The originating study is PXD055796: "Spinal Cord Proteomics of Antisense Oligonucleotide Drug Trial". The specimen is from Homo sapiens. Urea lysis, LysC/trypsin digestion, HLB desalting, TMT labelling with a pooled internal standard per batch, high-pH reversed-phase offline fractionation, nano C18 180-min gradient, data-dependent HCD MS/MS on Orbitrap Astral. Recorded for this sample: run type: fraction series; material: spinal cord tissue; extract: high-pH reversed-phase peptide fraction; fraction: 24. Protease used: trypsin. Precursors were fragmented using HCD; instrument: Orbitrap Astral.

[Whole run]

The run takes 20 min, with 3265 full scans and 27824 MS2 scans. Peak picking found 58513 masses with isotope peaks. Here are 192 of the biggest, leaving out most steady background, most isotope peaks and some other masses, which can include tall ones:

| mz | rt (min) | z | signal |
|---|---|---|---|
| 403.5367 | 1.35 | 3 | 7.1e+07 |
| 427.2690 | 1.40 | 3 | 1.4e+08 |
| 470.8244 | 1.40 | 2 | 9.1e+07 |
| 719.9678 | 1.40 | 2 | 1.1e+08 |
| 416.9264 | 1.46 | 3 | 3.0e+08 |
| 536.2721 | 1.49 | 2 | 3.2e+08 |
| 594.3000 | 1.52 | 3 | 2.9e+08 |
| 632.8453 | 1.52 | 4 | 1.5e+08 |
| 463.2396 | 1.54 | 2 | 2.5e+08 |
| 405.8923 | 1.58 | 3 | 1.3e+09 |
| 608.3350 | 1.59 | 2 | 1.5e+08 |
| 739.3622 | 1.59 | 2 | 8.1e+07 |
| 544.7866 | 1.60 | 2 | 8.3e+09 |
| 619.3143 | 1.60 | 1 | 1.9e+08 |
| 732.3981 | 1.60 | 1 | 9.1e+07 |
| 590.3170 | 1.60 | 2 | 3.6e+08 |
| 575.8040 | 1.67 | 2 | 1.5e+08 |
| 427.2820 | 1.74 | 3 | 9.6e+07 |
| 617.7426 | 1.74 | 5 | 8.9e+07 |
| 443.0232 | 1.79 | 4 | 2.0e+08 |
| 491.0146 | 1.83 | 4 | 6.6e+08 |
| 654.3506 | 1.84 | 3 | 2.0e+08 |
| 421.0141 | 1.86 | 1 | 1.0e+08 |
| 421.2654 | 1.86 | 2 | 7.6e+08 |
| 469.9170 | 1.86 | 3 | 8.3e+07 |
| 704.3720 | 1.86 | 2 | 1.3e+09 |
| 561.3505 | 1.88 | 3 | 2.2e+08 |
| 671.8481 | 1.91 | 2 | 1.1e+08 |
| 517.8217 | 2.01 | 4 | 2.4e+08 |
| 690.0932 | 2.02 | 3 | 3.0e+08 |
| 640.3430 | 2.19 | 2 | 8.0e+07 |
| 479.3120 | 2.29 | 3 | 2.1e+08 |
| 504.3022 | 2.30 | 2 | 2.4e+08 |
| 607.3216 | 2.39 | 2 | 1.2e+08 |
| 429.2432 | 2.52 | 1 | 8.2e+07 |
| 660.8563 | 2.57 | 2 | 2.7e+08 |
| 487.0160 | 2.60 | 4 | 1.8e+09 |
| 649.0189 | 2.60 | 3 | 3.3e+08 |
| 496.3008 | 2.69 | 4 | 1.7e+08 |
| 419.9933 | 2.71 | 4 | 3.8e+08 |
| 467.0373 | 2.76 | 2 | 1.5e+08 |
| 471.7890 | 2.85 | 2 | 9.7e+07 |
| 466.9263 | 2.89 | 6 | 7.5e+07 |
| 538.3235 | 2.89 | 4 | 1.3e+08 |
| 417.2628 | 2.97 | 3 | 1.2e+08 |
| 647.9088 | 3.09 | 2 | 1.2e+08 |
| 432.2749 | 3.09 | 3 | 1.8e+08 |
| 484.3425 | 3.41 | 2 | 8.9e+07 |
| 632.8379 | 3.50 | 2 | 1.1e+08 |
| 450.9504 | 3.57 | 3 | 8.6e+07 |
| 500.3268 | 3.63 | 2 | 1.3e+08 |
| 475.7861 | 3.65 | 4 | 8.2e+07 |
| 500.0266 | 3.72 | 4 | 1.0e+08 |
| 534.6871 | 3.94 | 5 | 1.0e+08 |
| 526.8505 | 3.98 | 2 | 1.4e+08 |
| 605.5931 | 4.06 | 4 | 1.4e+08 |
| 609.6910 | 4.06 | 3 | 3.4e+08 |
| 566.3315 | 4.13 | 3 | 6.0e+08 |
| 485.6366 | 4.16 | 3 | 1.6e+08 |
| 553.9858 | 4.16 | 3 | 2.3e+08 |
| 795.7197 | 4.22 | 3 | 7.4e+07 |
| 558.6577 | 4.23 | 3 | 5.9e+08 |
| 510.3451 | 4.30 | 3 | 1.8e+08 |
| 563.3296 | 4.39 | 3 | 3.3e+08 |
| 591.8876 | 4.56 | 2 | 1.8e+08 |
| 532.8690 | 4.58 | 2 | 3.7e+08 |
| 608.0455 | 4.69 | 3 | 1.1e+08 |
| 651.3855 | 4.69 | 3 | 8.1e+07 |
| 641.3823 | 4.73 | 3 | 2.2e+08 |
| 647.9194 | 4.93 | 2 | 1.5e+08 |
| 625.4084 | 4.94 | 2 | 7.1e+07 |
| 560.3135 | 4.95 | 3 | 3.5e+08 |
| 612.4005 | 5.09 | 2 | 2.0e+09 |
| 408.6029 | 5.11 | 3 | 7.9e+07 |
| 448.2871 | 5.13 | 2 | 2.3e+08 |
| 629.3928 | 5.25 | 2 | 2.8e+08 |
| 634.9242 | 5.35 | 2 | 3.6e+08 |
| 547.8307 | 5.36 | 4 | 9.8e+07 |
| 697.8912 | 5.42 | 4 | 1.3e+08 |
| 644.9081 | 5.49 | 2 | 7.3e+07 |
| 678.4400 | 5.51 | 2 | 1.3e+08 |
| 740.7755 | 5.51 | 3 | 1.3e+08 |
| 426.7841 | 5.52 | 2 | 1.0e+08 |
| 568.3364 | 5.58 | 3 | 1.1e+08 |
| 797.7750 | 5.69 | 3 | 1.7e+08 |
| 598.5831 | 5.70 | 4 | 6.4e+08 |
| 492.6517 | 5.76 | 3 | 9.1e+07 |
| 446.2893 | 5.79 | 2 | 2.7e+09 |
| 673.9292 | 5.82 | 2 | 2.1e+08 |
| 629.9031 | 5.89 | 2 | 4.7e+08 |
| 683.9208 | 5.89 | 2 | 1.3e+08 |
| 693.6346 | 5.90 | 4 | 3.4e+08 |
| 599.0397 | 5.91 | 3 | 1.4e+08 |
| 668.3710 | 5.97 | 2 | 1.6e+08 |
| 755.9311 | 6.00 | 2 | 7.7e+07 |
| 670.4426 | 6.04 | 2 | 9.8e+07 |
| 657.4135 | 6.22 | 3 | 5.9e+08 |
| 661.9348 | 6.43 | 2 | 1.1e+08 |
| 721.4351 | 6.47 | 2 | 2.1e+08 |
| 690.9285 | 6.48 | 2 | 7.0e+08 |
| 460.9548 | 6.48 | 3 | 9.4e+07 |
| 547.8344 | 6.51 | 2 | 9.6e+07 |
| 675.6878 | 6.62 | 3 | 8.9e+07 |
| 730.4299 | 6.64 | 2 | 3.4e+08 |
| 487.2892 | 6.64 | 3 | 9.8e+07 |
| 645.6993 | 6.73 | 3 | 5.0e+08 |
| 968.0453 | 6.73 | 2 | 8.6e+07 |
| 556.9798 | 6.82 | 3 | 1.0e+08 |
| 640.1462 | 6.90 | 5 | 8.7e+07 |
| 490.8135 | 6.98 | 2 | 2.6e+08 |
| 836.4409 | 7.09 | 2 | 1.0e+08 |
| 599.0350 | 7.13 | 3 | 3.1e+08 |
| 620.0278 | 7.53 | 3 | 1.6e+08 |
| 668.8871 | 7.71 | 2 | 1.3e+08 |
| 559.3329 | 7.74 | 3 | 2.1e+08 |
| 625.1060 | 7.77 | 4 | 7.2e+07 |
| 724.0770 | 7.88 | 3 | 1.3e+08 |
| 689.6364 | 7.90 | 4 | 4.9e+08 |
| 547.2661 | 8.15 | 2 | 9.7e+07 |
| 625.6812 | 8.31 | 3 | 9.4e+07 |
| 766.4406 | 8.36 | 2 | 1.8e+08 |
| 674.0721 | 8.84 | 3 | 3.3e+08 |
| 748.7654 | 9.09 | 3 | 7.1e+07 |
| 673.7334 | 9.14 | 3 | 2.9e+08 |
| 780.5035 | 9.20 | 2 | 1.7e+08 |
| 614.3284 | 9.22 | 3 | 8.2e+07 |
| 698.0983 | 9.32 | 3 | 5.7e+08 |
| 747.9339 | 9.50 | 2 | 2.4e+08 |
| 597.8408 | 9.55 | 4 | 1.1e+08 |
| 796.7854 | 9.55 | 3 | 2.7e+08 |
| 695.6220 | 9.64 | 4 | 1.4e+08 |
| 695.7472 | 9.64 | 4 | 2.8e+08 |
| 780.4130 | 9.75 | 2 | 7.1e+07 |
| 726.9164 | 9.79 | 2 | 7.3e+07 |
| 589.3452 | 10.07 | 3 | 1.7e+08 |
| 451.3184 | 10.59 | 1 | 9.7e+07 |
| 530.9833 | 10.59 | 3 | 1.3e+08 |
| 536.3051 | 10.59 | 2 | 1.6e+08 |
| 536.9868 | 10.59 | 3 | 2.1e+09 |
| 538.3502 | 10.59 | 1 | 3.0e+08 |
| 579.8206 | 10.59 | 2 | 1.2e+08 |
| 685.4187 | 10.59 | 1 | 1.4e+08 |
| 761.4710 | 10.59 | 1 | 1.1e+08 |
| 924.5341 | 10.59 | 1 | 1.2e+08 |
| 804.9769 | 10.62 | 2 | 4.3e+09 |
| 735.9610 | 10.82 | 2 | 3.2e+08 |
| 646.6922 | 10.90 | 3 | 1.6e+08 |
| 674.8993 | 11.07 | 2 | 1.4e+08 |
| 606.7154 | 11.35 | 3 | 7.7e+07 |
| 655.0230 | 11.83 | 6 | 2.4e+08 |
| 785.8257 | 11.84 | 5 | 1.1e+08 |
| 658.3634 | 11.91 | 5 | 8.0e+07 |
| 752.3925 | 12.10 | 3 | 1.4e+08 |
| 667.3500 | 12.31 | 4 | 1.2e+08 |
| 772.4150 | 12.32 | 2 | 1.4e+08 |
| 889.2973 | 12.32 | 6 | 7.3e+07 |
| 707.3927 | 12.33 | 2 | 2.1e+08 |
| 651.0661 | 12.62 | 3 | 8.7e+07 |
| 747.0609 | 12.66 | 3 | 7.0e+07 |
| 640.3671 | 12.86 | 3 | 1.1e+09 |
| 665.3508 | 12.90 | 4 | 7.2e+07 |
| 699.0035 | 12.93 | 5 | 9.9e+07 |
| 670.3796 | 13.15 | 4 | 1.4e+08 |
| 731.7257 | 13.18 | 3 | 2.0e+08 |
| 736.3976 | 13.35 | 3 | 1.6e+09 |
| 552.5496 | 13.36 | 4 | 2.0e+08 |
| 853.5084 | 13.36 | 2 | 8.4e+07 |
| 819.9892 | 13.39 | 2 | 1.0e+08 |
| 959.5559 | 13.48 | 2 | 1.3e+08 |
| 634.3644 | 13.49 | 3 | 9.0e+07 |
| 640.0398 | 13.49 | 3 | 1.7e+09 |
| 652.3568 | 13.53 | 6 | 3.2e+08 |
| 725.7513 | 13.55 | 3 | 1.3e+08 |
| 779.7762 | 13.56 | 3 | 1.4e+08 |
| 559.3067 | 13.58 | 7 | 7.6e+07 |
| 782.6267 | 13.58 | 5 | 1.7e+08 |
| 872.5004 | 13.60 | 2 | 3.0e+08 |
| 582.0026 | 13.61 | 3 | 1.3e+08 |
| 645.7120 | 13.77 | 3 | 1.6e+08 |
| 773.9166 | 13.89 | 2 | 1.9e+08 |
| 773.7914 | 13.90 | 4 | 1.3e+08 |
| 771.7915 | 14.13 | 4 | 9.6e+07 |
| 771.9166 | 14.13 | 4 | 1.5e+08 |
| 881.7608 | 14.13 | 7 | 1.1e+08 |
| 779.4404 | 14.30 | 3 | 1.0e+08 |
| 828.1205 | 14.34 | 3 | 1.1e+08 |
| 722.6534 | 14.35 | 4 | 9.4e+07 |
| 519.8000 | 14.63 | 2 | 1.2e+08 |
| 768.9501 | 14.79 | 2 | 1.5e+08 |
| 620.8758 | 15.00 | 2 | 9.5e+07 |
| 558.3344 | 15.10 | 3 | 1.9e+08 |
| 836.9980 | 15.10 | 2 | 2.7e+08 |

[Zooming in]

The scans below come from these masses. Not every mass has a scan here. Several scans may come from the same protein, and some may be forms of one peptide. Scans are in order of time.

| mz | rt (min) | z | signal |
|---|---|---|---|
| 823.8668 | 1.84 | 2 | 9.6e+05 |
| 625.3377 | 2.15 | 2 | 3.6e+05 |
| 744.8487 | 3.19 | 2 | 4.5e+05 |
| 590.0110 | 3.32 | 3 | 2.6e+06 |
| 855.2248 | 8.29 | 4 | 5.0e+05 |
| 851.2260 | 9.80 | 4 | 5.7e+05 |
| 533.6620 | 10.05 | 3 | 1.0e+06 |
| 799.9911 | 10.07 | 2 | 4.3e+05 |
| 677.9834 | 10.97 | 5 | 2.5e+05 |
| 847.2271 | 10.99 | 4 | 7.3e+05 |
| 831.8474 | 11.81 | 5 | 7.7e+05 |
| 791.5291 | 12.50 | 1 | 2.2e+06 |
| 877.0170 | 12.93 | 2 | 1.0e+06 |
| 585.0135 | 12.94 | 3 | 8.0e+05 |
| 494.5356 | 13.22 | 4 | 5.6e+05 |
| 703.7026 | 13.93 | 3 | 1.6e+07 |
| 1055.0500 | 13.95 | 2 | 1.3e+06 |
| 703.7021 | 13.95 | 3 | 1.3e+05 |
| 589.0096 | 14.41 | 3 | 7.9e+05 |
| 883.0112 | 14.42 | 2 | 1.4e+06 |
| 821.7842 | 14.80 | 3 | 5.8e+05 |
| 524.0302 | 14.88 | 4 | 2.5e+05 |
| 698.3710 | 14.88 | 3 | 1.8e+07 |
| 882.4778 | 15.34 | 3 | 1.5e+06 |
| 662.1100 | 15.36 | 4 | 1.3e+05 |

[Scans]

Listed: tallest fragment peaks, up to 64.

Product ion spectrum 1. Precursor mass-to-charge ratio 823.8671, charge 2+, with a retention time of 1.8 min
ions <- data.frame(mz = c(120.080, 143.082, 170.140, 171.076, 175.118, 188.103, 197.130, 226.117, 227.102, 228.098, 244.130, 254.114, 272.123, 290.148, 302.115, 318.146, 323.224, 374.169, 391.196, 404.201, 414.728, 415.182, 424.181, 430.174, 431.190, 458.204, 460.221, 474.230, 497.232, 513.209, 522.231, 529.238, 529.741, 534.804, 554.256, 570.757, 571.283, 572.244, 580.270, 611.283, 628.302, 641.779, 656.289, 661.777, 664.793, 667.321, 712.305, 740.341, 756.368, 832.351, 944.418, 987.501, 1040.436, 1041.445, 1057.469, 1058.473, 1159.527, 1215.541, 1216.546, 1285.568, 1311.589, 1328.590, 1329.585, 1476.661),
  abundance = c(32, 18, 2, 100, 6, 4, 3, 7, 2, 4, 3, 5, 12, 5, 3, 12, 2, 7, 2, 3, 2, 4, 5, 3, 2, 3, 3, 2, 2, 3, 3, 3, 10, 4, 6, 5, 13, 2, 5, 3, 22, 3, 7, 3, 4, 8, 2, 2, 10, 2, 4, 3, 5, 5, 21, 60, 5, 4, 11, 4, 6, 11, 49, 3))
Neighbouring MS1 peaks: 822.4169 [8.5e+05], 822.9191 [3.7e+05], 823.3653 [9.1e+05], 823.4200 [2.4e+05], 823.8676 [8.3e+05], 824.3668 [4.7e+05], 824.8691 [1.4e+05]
Peak annotations: -
Possible sequences: unknown

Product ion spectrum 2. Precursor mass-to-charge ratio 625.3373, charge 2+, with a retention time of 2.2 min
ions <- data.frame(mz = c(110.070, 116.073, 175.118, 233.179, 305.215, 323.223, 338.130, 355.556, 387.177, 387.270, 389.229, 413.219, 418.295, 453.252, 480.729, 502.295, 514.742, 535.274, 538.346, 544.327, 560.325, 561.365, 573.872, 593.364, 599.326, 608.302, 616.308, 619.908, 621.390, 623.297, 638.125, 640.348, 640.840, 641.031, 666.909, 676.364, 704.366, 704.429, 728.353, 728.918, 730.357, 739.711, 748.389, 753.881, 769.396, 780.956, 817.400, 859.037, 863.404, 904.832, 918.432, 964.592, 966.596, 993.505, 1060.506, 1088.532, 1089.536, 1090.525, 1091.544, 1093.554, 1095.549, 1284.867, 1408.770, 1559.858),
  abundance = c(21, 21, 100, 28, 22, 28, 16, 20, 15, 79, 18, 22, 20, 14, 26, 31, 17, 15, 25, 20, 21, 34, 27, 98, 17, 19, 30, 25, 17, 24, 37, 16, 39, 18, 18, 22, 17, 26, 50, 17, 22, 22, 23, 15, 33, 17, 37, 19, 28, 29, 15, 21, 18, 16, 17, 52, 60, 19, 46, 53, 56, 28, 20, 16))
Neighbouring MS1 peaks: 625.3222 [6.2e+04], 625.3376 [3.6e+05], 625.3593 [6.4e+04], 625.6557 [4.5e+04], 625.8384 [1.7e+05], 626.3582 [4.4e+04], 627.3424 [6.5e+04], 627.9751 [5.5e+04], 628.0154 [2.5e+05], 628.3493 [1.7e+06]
Peak annotations: 175.118 [y1] | 387.270 [y3] | 502.295 [y4] | 817.400 [y7] | 863.404 [b5] | 305.215 [whole tag]
Possible sequences:
* (tmtpro)-QEADDIVR (confidence 98%)
Protein: Laminin subunit gamma-1 (LAMC1, P11047)

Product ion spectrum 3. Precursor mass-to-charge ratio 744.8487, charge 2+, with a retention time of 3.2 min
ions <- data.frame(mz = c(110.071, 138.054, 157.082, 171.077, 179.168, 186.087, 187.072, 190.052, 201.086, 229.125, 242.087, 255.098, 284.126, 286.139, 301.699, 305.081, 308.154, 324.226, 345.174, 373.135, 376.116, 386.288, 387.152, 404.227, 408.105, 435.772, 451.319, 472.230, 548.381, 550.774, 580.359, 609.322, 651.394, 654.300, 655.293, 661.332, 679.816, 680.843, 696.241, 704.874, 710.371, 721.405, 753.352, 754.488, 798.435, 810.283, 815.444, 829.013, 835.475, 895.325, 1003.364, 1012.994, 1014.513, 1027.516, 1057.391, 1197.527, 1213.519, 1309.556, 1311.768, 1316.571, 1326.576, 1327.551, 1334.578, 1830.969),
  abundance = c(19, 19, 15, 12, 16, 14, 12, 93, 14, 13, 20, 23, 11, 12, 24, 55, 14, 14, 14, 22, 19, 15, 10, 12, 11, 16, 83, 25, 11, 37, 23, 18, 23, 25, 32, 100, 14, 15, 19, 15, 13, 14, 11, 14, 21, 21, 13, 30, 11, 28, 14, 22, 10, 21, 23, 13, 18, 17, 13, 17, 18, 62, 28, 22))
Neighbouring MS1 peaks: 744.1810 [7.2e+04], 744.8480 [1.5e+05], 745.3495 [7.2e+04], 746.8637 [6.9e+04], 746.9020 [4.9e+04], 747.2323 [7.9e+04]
Peak annotations: 451.319 [y1] | 580.359 [y2] | 1014.513 [y6] | 190.052 [b1] | 305.081 [b2] | 376.116 [b3] | 710.371 [y3-NH3] | 286.139 [DAV internal]
Possible sequences:
* (ac)-M(ox)DAVDATM(ox)EK(tmtpro) (confidence 95%)
Protein: Calcyphosin (CAPS, Q13938)

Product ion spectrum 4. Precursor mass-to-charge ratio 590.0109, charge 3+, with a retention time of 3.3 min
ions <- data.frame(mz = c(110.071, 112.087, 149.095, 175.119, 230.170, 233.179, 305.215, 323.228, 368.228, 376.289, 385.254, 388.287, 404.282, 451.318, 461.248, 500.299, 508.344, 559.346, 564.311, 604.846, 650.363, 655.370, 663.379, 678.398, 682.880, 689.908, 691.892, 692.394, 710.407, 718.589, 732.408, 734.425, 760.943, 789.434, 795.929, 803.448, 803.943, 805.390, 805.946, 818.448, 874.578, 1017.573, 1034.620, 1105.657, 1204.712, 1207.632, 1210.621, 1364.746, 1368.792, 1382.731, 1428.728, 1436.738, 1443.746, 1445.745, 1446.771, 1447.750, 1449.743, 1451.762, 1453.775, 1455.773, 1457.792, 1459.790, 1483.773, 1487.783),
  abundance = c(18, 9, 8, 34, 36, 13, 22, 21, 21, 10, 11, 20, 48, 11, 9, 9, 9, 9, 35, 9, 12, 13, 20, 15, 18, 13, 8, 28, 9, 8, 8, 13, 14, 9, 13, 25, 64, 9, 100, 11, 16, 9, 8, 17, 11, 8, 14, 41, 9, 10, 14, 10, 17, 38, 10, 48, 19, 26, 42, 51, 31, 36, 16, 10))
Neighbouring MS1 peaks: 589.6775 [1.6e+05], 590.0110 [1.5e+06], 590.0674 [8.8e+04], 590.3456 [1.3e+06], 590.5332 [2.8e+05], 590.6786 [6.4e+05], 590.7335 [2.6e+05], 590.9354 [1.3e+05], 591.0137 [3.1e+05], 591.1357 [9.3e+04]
Peak annotations: 175.119 [y1] | 385.254 [y3] | 874.578 [y5] | 1034.620 [y6] | 1105.657 [y7] | 1204.712 [y8] | 1364.746 [y9] | 682.880 [y9^2+] | 404.282 [b1] | 564.311 [b2] | 663.379 [b3] | 734.425 [b4] | 692.394 [b7^2+] | 368.228 [y3-NH3] | 1017.573 [y6-NH3] | 732.408 [b8-NH3^2+] | 376.289 [a1] | 650.363 [C(cam)GK(tmtpro) internal] | 112.087 [imm(R-NH3)] | 305.215 [whole tag]
Possible sequences:
* (tmtpro)-VC(cam)VAC(cam)GK(tmtpro)PIR (confidence 99%)
Protein: PDZ and LIM domain protein 5 (PDLIM5, Q96HC4)

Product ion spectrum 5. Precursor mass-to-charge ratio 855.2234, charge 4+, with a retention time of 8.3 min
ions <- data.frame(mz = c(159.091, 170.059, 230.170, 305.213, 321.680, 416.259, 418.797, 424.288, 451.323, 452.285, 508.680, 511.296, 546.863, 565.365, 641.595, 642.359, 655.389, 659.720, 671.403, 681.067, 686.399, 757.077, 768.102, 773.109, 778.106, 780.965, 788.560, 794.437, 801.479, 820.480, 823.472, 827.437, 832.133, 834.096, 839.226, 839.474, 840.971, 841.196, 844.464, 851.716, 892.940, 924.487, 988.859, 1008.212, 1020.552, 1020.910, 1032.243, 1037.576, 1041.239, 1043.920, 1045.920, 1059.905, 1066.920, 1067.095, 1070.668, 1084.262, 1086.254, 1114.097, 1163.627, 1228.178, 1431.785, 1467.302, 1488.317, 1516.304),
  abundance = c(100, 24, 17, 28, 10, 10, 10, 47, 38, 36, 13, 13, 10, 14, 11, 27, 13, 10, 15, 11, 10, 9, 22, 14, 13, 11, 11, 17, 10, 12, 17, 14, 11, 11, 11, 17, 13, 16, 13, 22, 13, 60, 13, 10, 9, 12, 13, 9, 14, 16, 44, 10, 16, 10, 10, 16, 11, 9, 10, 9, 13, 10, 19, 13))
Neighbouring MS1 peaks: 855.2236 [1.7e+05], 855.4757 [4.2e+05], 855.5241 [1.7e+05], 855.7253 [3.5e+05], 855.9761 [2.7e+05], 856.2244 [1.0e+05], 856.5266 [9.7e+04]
Peak annotations: 416.259 [y4] | 642.359 [y6] | 321.680 [y6^2+] | 827.437 [y8] | 924.487 [y9] | 1037.576 [y10] | 418.797 [b2^2+] | 546.863 [b4^2+] | 794.437 [b15^3+] | 832.133 [b16^3+] | 1020.552 [y10-NH3] | 780.965 [b8-NH3^2+] | 839.226 [parent-CH4SO^4+] | 305.213 [whole tag] | 839.474 [parent-CH4SO^4+ 13C]
Possible sequences:
* (tmtpro)-K(tmtpro)VQQELSRPGM(ox)LEM(ox)LLPGQPEAVAR (confidence 90%)
Protein: Glutathione synthetase (GSS, P48637)

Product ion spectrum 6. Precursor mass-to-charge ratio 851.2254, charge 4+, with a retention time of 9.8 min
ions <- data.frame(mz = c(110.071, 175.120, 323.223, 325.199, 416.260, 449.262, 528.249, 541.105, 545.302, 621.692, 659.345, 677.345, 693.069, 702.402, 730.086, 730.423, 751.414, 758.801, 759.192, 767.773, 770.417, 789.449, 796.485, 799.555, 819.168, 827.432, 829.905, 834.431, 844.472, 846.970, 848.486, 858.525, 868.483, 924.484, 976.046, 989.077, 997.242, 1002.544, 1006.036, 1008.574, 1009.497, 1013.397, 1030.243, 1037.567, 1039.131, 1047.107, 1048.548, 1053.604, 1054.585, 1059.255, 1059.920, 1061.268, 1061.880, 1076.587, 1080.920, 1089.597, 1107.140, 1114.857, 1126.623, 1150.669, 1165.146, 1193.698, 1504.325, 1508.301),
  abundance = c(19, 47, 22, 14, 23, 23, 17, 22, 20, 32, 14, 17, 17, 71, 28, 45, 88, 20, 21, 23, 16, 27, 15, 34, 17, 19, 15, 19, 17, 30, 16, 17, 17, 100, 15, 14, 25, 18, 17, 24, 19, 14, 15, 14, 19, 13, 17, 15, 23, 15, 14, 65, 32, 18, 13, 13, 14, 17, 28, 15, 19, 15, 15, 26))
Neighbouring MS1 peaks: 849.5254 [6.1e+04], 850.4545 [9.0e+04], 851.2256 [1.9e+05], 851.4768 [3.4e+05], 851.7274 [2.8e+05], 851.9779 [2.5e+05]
Peak annotations: 175.120 [y1] | 416.260 [y4] | 545.302 [y5] | 770.417 [y7] | 827.432 [y8] | 924.484 [y9] | 1037.567 [y10] | 621.692 [b11^3+] | 702.402 [b13^3+] | 1126.623 [b14^2+] | 751.414 [b14^3+] | 1076.587 [b24^3+] | 846.970 [parent-NH3^4+] | 528.249 [PGMLE internal]
Possible sequences:
* (tmtpro)-K(tmtpro)VQQELSRPGMLEM(ox)LLPGQPEAVAR (confidence 50%)
* (tmtpro)-K(tmtpro)VQQELSRPGM(ox)LEMLLPGQPEAVAR (confidence 40%)
The fragments leave the site open.
Protein: Glutathione synthetase (GSS, P48637)

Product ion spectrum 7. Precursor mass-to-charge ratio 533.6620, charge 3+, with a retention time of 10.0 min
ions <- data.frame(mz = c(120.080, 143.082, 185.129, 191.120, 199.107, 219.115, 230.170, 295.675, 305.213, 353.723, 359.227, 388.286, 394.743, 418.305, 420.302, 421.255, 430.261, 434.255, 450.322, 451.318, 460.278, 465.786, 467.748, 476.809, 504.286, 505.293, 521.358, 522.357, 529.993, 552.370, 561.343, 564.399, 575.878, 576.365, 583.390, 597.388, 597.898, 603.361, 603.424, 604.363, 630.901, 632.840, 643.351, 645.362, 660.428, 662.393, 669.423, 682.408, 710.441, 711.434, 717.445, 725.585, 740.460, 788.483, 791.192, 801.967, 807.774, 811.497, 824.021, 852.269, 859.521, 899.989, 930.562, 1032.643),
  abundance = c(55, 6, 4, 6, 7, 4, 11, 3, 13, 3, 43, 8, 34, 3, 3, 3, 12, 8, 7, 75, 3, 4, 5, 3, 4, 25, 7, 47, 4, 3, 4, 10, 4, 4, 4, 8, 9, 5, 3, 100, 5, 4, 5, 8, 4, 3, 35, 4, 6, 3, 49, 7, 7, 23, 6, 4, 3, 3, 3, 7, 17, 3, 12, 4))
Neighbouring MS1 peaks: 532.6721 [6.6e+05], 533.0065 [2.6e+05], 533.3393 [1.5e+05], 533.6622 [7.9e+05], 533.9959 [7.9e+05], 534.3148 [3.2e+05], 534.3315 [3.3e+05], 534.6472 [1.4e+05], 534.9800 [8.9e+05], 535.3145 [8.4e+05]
Peak annotations: 451.318 [y1] | 522.357 [y2] | 669.423 [y3] | 740.460 [y4] | 811.497 [y5] | 434.255 [b1] | 505.293 [b2] | 604.363 [b3] | 717.445 [b4] | 788.483 [b5] | 859.521 [b6] | 930.562 [b7] | 576.365 [a3] | 143.082 [AA internal] | 185.129 [IA internal] | 219.115 [AF internal] | 120.080 [imm(F)] | 305.213 [whole tag]
Possible sequences:
* (tmtpro)-EAVIAAAFAK(tmtpro) (confidence 99%)
Protein: Calcyphosin (CAPS, Q13938)

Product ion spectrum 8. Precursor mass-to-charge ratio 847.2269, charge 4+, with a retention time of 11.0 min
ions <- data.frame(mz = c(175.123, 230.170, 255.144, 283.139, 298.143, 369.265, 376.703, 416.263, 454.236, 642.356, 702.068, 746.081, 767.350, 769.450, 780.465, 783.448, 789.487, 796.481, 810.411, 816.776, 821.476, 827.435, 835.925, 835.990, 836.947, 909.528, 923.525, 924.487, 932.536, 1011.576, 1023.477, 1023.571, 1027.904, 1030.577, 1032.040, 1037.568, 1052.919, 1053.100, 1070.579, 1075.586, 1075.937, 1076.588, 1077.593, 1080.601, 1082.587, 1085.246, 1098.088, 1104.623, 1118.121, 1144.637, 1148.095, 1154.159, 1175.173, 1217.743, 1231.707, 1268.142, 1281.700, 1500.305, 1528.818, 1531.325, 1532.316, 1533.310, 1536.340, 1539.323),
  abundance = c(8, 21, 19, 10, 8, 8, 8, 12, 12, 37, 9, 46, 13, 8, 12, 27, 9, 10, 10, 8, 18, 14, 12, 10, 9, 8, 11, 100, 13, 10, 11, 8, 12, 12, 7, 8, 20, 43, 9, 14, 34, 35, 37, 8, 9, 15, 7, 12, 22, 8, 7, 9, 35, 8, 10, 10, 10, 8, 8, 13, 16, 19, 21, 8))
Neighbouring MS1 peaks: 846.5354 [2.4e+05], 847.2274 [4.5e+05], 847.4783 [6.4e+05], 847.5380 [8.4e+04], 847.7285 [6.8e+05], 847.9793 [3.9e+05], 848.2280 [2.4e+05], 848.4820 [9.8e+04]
Relative to scan 5, this peptide measures about 31.99 Da lighter. Shared peaks include that scan's y4, y6, y8, y9 and y10. Moved by the same mass, divided by the ion's charge: that scan's b16^3+ to 821.476.
Peak annotations: 416.263 [y4] | 642.356 [y6] | 827.435 [y8] | 924.487 [y9] | 1037.568 [y10] | 1281.700 [y12] | 369.265 [b1^2+] | 789.487 [b8^2+] | 1053.100 [b13^2+] | 746.081 [b14^3+] | 1175.173 [b15^2+] | 1231.707 [b16^2+] | 821.476 [b16^3+] | 376.703 [y7-H2O^2+] | 810.411 [y8-NH3] | 454.236 [y9-NH3^2+] | 780.465 [b8-H2O^2+] | 923.525 [b11-NH3^2+] | 283.139 [PGQ internal]
Possible sequences:
* (tmtpro)-K(tmtpro)VQQELSRPGMLEMLLPGQPEAVAR (confidence 90%)
Protein: Glutathione synthetase (GSS, P48637)

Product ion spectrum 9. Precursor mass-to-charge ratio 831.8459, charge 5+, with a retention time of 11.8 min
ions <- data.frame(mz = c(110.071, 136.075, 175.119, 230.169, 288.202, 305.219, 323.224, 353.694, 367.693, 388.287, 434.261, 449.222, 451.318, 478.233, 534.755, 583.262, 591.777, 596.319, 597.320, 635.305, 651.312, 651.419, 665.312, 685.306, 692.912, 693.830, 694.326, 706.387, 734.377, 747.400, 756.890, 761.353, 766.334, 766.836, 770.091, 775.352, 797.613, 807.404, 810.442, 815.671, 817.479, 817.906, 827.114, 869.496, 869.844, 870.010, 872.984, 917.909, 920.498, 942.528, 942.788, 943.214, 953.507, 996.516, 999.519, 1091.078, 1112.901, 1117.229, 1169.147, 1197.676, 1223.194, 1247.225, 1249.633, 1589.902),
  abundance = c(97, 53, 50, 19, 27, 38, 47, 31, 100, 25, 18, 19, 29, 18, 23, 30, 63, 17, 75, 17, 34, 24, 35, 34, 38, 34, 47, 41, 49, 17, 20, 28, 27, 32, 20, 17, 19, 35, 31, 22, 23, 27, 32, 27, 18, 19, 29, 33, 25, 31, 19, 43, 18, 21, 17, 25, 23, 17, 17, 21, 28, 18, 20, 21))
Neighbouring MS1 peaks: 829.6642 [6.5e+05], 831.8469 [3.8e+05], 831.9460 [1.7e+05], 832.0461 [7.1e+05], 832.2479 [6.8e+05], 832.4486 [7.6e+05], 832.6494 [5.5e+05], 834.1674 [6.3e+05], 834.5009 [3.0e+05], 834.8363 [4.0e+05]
Peak annotations: 451.318 [y1] | 692.912 [y6^2+] | 1197.676 [y12^2+] | 1247.225 [y13^2+] | 434.261 [b1] | 597.320 [b2] | 734.377 [b3] | 367.693 [b3^2+] | 449.222 [b4^2+] | 534.755 [b6^2+] | 591.777 [b7^2+] | 665.312 [b8^2+] | 693.830 [b9^2+] | 775.352 [b10^2+] | 583.262 [b7-NH3^2+] | 685.306 [b9-NH3^2+] | 766.836 [b10-NH3^2+] | 706.387 [a3] | 110.071 [imm(H)] | 136.075 [imm(Y)] | 694.326 [b9^2+ 13C]
Possible sequences:
* (tmtpro)-EYHYGNNFGYIVAFK(tmtpro)PFDGEEWK(tmtpro)K(tmtpro) (confidence 99%)
Protein: Contactin-1 (CNTN1, Q12860)

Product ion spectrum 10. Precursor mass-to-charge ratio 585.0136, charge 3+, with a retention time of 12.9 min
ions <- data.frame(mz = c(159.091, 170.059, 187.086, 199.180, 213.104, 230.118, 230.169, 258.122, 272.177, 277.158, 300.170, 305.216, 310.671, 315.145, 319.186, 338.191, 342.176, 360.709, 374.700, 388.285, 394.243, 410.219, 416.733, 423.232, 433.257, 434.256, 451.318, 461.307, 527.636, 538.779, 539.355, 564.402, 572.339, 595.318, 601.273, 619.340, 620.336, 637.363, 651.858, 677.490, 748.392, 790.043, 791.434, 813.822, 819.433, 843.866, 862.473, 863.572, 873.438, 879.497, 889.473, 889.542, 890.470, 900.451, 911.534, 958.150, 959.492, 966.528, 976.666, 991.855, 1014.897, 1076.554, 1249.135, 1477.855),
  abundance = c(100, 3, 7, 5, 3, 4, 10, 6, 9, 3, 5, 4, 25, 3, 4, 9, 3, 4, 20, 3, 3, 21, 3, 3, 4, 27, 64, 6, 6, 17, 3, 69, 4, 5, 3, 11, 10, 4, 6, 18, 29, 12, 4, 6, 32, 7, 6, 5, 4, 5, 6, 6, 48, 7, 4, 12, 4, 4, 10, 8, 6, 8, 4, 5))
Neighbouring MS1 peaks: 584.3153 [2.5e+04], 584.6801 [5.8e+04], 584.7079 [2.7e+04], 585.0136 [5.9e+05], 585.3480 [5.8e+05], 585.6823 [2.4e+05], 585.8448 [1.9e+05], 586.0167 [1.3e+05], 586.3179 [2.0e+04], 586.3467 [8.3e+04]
Peak annotations: 451.318 [y1] | 564.402 [y2] | 677.490 [y3] | 863.572 [y4] | 434.256 [b1] | 620.336 [b2] | 748.392 [b3] | 819.433 [b4] | 890.470 [b5] | 1076.554 [b6] | 873.438 [b5-NH3] | 791.434 [a4] | 862.473 [a5] | 258.122 [AW internal] | 272.177 [WL-CO internal] | 300.170 [WL internal] | 315.145 [WQ internal] | 159.091 [imm(W)] | 305.216 [whole tag]
Possible sequences:
* (tmtpro)-EWQAAWLLK(tmtpro) (confidence 99%)
Protein: Deoxyribose-phosphate aldolase (DERA, Q9Y315)

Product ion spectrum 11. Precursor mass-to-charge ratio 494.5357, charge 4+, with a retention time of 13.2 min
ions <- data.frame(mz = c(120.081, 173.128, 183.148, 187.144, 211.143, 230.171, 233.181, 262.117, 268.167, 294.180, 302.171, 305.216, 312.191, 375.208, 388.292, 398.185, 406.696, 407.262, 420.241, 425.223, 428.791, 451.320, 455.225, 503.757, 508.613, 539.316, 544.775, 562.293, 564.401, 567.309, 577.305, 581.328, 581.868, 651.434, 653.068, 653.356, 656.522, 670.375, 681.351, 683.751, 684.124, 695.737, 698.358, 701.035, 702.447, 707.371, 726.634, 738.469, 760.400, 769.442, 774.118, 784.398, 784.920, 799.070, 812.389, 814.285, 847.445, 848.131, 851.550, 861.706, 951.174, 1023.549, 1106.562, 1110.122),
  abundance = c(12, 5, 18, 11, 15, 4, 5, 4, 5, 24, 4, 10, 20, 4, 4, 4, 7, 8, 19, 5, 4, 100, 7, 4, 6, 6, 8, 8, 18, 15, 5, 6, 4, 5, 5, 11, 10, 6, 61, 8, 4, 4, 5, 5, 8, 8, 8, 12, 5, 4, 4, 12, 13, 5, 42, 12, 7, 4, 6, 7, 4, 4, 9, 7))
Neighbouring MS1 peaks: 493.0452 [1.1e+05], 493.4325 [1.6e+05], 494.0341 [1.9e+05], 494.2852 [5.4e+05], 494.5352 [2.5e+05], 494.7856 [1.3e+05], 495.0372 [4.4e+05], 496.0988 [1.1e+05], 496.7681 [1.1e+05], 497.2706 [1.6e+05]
Peak annotations: 451.320 [y1] | 564.401 [y2] | 651.434 [y3] | 738.469 [y4] | 851.550 [y5] | 581.868 [y8^2+] | 420.241 [b1] | 567.309 [b2] | 681.351 [b3] | 812.389 [b4] | 769.442 [y11-NH3^2+] | 1106.562 [b7-NH3] | 539.316 [a2] | 653.356 [a3] | 784.398 [a4] | 183.148 [PL-CO internal] | 211.143 [PL internal] | 262.117 [FN internal] | 294.180 [PLT-H2O internal] | 302.171 [TIS internal] | 312.191 [PLT internal] | 120.081 [imm(F)] | 305.216 [whole tag]
Possible sequences:
* (tmtpro)-DFNMPLTISSLK(tmtpro) picked at isotope +1 (confidence 99%)
Protein: PDZ and LIM domain protein 5 (PDLIM5, Q96HC4)

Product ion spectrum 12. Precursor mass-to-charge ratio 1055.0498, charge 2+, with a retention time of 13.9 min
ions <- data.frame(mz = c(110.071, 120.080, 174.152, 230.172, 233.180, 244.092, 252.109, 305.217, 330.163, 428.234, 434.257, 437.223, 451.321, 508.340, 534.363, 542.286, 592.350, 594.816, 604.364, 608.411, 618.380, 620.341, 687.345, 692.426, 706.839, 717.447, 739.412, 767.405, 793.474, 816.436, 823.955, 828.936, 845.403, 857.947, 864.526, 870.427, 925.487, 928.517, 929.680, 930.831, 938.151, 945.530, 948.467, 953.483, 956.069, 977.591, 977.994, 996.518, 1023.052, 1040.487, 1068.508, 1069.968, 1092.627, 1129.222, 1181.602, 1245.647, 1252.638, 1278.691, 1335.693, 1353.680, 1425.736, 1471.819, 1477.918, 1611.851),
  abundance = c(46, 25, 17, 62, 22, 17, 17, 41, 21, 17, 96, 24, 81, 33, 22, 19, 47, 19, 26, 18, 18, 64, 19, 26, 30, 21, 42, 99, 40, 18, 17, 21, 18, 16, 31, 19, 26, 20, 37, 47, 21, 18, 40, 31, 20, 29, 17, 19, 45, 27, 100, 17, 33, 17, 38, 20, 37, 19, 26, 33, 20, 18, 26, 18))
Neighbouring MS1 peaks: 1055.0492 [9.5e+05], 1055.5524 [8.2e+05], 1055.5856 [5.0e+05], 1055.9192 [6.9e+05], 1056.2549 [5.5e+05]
Peak annotations: 451.321 [y1] | 928.517 [y6] | 434.257 [b1] | 620.341 [b2] | 767.405 [b3] | 953.483 [b4] | 1068.508 [b5] | 1181.602 [b6] | 1252.638 [b7] | 1353.680 [b8] | 692.426 [y4-CH4SO] | 793.474 [y5-CH4SO] | 977.591 [y7-CH4SO] | 1092.627 [y8-CH4SO] | 1611.851 [y11-CH4SO] | 1335.693 [b8-H2O] | 592.350 [a2] | 739.412 [a3] | 925.487 [a4] | 1023.052 [parent-CH4SO^2+] | 120.080 [imm(F)] | 305.217 [whole tag]
Possible sequences:
* (tmtpro)-EWFWDLATGTM(ox)K(tmtpro) (confidence 99%)
Protein: Hemopexin (HPX, P02790)

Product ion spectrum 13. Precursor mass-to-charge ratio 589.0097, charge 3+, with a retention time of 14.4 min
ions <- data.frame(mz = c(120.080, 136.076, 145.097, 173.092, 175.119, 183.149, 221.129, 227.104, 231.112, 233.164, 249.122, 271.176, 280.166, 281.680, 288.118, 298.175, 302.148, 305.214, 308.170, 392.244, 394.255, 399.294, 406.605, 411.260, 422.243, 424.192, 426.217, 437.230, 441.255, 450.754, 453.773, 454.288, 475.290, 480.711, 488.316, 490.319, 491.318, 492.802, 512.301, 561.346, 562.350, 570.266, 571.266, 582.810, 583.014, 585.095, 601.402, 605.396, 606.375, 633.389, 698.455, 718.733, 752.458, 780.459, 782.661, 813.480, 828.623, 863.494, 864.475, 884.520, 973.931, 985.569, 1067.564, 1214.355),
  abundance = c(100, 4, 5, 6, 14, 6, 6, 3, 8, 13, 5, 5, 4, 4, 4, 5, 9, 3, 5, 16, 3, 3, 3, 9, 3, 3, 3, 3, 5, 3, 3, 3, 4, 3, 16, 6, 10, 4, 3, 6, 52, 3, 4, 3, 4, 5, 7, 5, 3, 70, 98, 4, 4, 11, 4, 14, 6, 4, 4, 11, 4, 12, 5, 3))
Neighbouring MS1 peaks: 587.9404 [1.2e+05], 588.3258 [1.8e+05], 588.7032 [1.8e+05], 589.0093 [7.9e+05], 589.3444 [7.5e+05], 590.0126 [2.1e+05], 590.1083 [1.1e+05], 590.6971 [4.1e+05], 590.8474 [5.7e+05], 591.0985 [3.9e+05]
Peak annotations: 175.119 [y1] | 488.316 [y4] | 601.402 [y5] | 698.455 [y6] | 813.480 [y7] | 884.520 [y8] | 985.569 [y9] | 392.244 [b1] | 491.318 [b2] | 562.350 [b3] | 633.389 [b4] | 780.459 [b5] | 1067.564 [b8] | 271.176 [y2-NH3] | 863.494 [b6-H2O] | 605.396 [a4] | 752.458 [a5] | 583.014 [parent-H2O^3+] | 145.097 [TA-CO internal] | 173.092 [TA internal] | 221.129 [FT-CO internal] | 231.112 [FT-H2O internal] | 249.122 [FT internal] | 280.166 [PLS-H2O internal] | 288.118 [TAD internal] | 298.175 [PLS internal] | 411.260 [PLSL internal] | 120.080 [imm(F)] | 305.214 [whole tag]
Possible sequences:
* (tmtpro)-SVAAFTADPLSLLR (confidence 99%)
Protein: Arf-GAP with Rho-GAP domain, ANK repeat and PH domain-containing protein 1 (ARAP1, Q96P48)

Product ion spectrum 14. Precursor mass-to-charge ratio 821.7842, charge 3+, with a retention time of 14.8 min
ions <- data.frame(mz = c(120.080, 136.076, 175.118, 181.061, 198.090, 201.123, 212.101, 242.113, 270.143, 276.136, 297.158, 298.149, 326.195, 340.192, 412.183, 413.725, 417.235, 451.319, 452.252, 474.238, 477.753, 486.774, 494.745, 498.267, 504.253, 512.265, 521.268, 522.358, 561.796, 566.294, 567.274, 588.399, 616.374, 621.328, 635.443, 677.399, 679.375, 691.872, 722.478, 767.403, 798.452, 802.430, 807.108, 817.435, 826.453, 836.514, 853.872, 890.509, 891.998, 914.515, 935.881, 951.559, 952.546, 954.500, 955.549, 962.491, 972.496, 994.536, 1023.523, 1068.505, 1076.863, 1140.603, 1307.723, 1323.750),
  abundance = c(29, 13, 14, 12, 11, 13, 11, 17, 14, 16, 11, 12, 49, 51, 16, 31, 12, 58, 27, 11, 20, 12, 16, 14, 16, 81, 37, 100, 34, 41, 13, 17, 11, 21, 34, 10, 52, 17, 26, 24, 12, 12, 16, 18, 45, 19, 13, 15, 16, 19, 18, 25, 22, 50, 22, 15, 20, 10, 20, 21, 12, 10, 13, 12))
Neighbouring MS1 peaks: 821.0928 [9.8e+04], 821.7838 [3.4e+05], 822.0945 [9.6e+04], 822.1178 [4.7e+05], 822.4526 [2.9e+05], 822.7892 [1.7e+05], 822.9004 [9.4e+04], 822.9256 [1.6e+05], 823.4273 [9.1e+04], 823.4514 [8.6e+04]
Peak annotations: 451.319 [y1] | 522.358 [y2] | 635.443 [y3] | 722.478 [y4] | 836.514 [y5] | 951.559 [y6] | 1323.750 [y10] | 452.252 [b1] | 566.294 [b2] | 679.375 [b3] | 826.453 [b4] | 954.500 [b5] | 1140.603 [b7] | 890.509 [b5-CH4SO] | 1023.523 [b6-H2O] | 798.452 [a4] | 120.080 [imm(F)]
Possible sequences:
* (tmtpro)-M(ox)NLFQSVTSALDNSLAK(tmtpro) (confidence 99%)
Protein: 2-oxoisovalerate dehydrogenase subunit beta, mitochondrial (BCKDHB, P21953)

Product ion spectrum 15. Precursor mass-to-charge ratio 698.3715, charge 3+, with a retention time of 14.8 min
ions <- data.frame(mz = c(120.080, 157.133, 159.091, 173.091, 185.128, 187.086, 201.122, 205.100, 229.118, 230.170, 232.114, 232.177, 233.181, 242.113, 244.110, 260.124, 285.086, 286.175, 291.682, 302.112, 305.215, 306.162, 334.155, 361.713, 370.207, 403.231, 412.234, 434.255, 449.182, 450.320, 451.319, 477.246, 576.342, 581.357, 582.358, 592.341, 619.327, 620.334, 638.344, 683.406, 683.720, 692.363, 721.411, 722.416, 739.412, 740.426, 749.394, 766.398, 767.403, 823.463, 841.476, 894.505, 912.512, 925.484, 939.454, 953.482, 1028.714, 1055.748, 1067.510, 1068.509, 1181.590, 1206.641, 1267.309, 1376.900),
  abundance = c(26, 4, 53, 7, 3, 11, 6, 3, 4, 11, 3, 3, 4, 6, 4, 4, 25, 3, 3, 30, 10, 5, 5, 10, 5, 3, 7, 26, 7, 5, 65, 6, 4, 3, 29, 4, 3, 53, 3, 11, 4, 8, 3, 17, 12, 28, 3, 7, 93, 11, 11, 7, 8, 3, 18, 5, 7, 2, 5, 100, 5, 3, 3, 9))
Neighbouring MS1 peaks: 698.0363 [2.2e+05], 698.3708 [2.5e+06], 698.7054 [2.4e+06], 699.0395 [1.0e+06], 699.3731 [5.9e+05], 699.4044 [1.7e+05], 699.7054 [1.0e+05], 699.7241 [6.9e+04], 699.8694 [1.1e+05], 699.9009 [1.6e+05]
Relative to scan 12, this peptide measures about 15.99 Da lighter. Shared peaks include scan 12's b1, b2, b3, b4, b5, b6 and y1. Shifted by that mass: scan 12's y6 to 912.512.
Peak annotations: 451.319 [y1] | 582.358 [y2] | 291.682 [y2^2+] | 683.406 [y3] | 740.426 [y4] | 841.476 [y5] | 912.512 [y6] | 434.255 [b1] | 620.334 [b2] | 767.403 [b3] | 953.482 [b4] | 1068.509 [b5] | 1181.590 [b6] | 722.416 [y4-H2O] | 361.713 [y4-H2O^2+] | 823.463 [y5-H2O] | 412.234 [y5-H2O^2+] | 894.505 [y6-H2O] | 749.394 [b3-H2O] | 592.341 [a2] | 739.412 [a3] | 925.484 [a4] | 692.363 [parent-H2O^3+] | 157.133 [LA-CO internal] | 173.091 [AT internal] | 185.128 [LA internal] | 201.122 [DL-CO internal] | 229.118 [DL internal] | 242.113 [TGT-H2O internal] | 260.124 [TGT internal] | 286.175 [LAT internal] | 302.112 [WD internal] | 306.162 [WF-CO internal] | 334.155 [WF internal] | 449.182 [FWD internal] | 120.080 [imm(F)] | 159.091 [imm(W)] | 305.215 [whole tag]
Possible sequences:
* (tmtpro)-EWFWDLATGTMK(tmtpro) (confidence 99%)
Protein: Hemopexin (HPX, P02790)

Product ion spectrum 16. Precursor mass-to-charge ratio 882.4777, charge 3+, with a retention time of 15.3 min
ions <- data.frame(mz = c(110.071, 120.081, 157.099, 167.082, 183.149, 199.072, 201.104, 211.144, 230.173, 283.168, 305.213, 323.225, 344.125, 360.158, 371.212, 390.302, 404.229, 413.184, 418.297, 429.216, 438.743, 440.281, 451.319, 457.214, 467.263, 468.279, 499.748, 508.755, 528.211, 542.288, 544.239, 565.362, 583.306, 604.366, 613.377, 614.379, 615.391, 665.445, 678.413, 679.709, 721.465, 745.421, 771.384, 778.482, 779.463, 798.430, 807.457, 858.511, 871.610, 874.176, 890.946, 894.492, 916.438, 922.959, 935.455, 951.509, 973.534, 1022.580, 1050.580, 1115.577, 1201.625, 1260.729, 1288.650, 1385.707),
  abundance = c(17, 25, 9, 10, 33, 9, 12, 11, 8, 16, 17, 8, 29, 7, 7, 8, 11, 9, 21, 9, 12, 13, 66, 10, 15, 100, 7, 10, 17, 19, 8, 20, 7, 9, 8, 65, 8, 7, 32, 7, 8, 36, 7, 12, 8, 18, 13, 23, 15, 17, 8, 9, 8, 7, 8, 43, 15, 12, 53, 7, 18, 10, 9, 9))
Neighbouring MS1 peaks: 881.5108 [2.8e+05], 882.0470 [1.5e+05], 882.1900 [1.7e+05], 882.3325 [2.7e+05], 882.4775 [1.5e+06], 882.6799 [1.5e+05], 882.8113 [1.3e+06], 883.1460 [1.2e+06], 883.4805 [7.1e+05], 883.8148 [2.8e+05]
Peak annotations: 451.319 [y1] | 614.379 [y2] | 745.421 [y3] | 858.511 [y4] | 973.534 [y5] | 1201.625 [y7] | 1288.650 [y8] | 1385.707 [y9] | 798.430 [y11^2+] | 468.279 [b1] | 678.413 [b3] | 807.457 [b4] | 894.492 [b5] | 951.509 [b6] | 1050.580 [b7] | 1260.729 [b9] | 440.281 [a1] | 779.463 [a4] | 1022.580 [a7] | 157.099 [GV internal] | 183.149 [PL-CO internal] | 211.144 [PL internal] | 344.125 [PMD internal] | 360.158 [MDL internal] | 413.184 [PSPM internal] | 457.214 [PMDL internal] | 528.211 [PSPMD internal] | 583.306 [PLESGV internal] | 305.213 [whole tag]
Possible sequences:
* (tmtpro)-YPLESGVPLPSPMDLMYK(tmtpro) (confidence 99%)
Protein: 1-phosphatidylinositol 4,5-bisphosphate phosphodiesterase beta-1 (PLCB1, Q9NQ66)

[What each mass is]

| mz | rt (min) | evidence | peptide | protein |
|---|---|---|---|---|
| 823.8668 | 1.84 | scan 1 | unassigned | - |
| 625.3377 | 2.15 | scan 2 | (tmtpro)-QEADDIVR | LAMC1 |
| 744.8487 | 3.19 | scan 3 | (ac)-M(ox)DAVDATM(ox)EK(tmtpro) | CAPS |
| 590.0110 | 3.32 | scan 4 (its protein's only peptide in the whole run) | (tmtpro)-VC(cam)VAC(cam)GK(tmtpro)PIR | PDLIM5 (rests on one peptide) |
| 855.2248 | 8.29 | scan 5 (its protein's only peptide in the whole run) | (tmtpro)-K(tmtpro)VQQELSRPGM(ox)LEM(ox)LLPGQPEAVAR | GSS (rests on one peptide) |
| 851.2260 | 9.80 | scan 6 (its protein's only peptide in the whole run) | (tmtpro)-K(tmtpro)VQQELSRPGMLEM(ox)LLPGQPEAVAR (site uncertain) | GSS (rests on one peptide) |
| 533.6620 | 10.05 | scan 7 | (tmtpro)-EAVIAAAFAK(tmtpro) | CAPS |
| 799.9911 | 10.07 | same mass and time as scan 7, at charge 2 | (tmtpro)-EAVIAAAFAK(tmtpro) | CAPS |
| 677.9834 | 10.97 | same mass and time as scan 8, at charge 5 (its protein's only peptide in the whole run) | (tmtpro)-K(tmtpro)VQQELSRPGMLEMLLPGQPEAVAR | GSS (rests on one peptide) |
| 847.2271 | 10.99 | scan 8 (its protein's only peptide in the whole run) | (tmtpro)-K(tmtpro)VQQELSRPGMLEMLLPGQPEAVAR | GSS (rests on one peptide) |
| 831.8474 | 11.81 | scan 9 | (tmtpro)-EYHYGNNFGYIVAFK(tmtpro)PFDGEEWK(tmtpro)K(tmtpro) | CNTN1 |
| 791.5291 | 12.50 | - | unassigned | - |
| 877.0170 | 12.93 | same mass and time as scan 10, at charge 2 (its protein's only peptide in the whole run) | (tmtpro)-EWQAAWLLK(tmtpro) | DERA (rests on one peptide) |
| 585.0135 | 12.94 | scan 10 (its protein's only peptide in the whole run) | (tmtpro)-EWQAAWLLK(tmtpro) | DERA (rests on one peptide) |
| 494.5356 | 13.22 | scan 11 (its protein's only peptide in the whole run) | (tmtpro)-DFNMPLTISSLK(tmtpro) picked at isotope +1 | PDLIM5 (rests on one peptide) |
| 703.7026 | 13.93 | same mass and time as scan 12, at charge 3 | (tmtpro)-EWFWDLATGTM(ox)K(tmtpro) | HPX |
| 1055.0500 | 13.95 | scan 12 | (tmtpro)-EWFWDLATGTM(ox)K(tmtpro) | HPX |
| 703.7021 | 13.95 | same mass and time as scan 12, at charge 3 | (tmtpro)-EWFWDLATGTM(ox)K(tmtpro) | HPX |
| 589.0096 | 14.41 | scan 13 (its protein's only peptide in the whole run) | (tmtpro)-SVAAFTADPLSLLR | ARAP1 (rests on one peptide) |
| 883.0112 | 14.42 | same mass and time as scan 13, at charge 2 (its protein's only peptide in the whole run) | (tmtpro)-SVAAFTADPLSLLR | ARAP1 (rests on one peptide) |
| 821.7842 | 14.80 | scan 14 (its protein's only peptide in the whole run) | (tmtpro)-M(ox)NLFQSVTSALDNSLAK(tmtpro) | BCKDHB (rests on one peptide) |
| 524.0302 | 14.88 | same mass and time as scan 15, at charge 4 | (tmtpro)-EWFWDLATGTMK(tmtpro) | HPX |
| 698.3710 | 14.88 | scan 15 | (tmtpro)-EWFWDLATGTMK(tmtpro) | HPX |
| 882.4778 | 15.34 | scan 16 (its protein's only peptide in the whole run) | (tmtpro)-YPLESGVPLPSPMDLMYK(tmtpro) | PLCB1 (rests on one peptide) |
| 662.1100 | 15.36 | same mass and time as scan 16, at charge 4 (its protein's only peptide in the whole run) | (tmtpro)-YPLESGVPLPSPMDLMYK(tmtpro) | PLCB1 (rests on one peptide) |

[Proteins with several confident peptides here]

- Scans 3 and 7: 2 peptides of Calcyphosin (CAPS, Q13938). These scans cover residues 87-96 and 181-190 of its 275 residues.
- Scans 4 and 11: 2 peptides of PDZ and LIM domain protein 5 (PDLIM5, Q96HC4). These scans cover residues 23-34 and 504-513 of its 596 residues.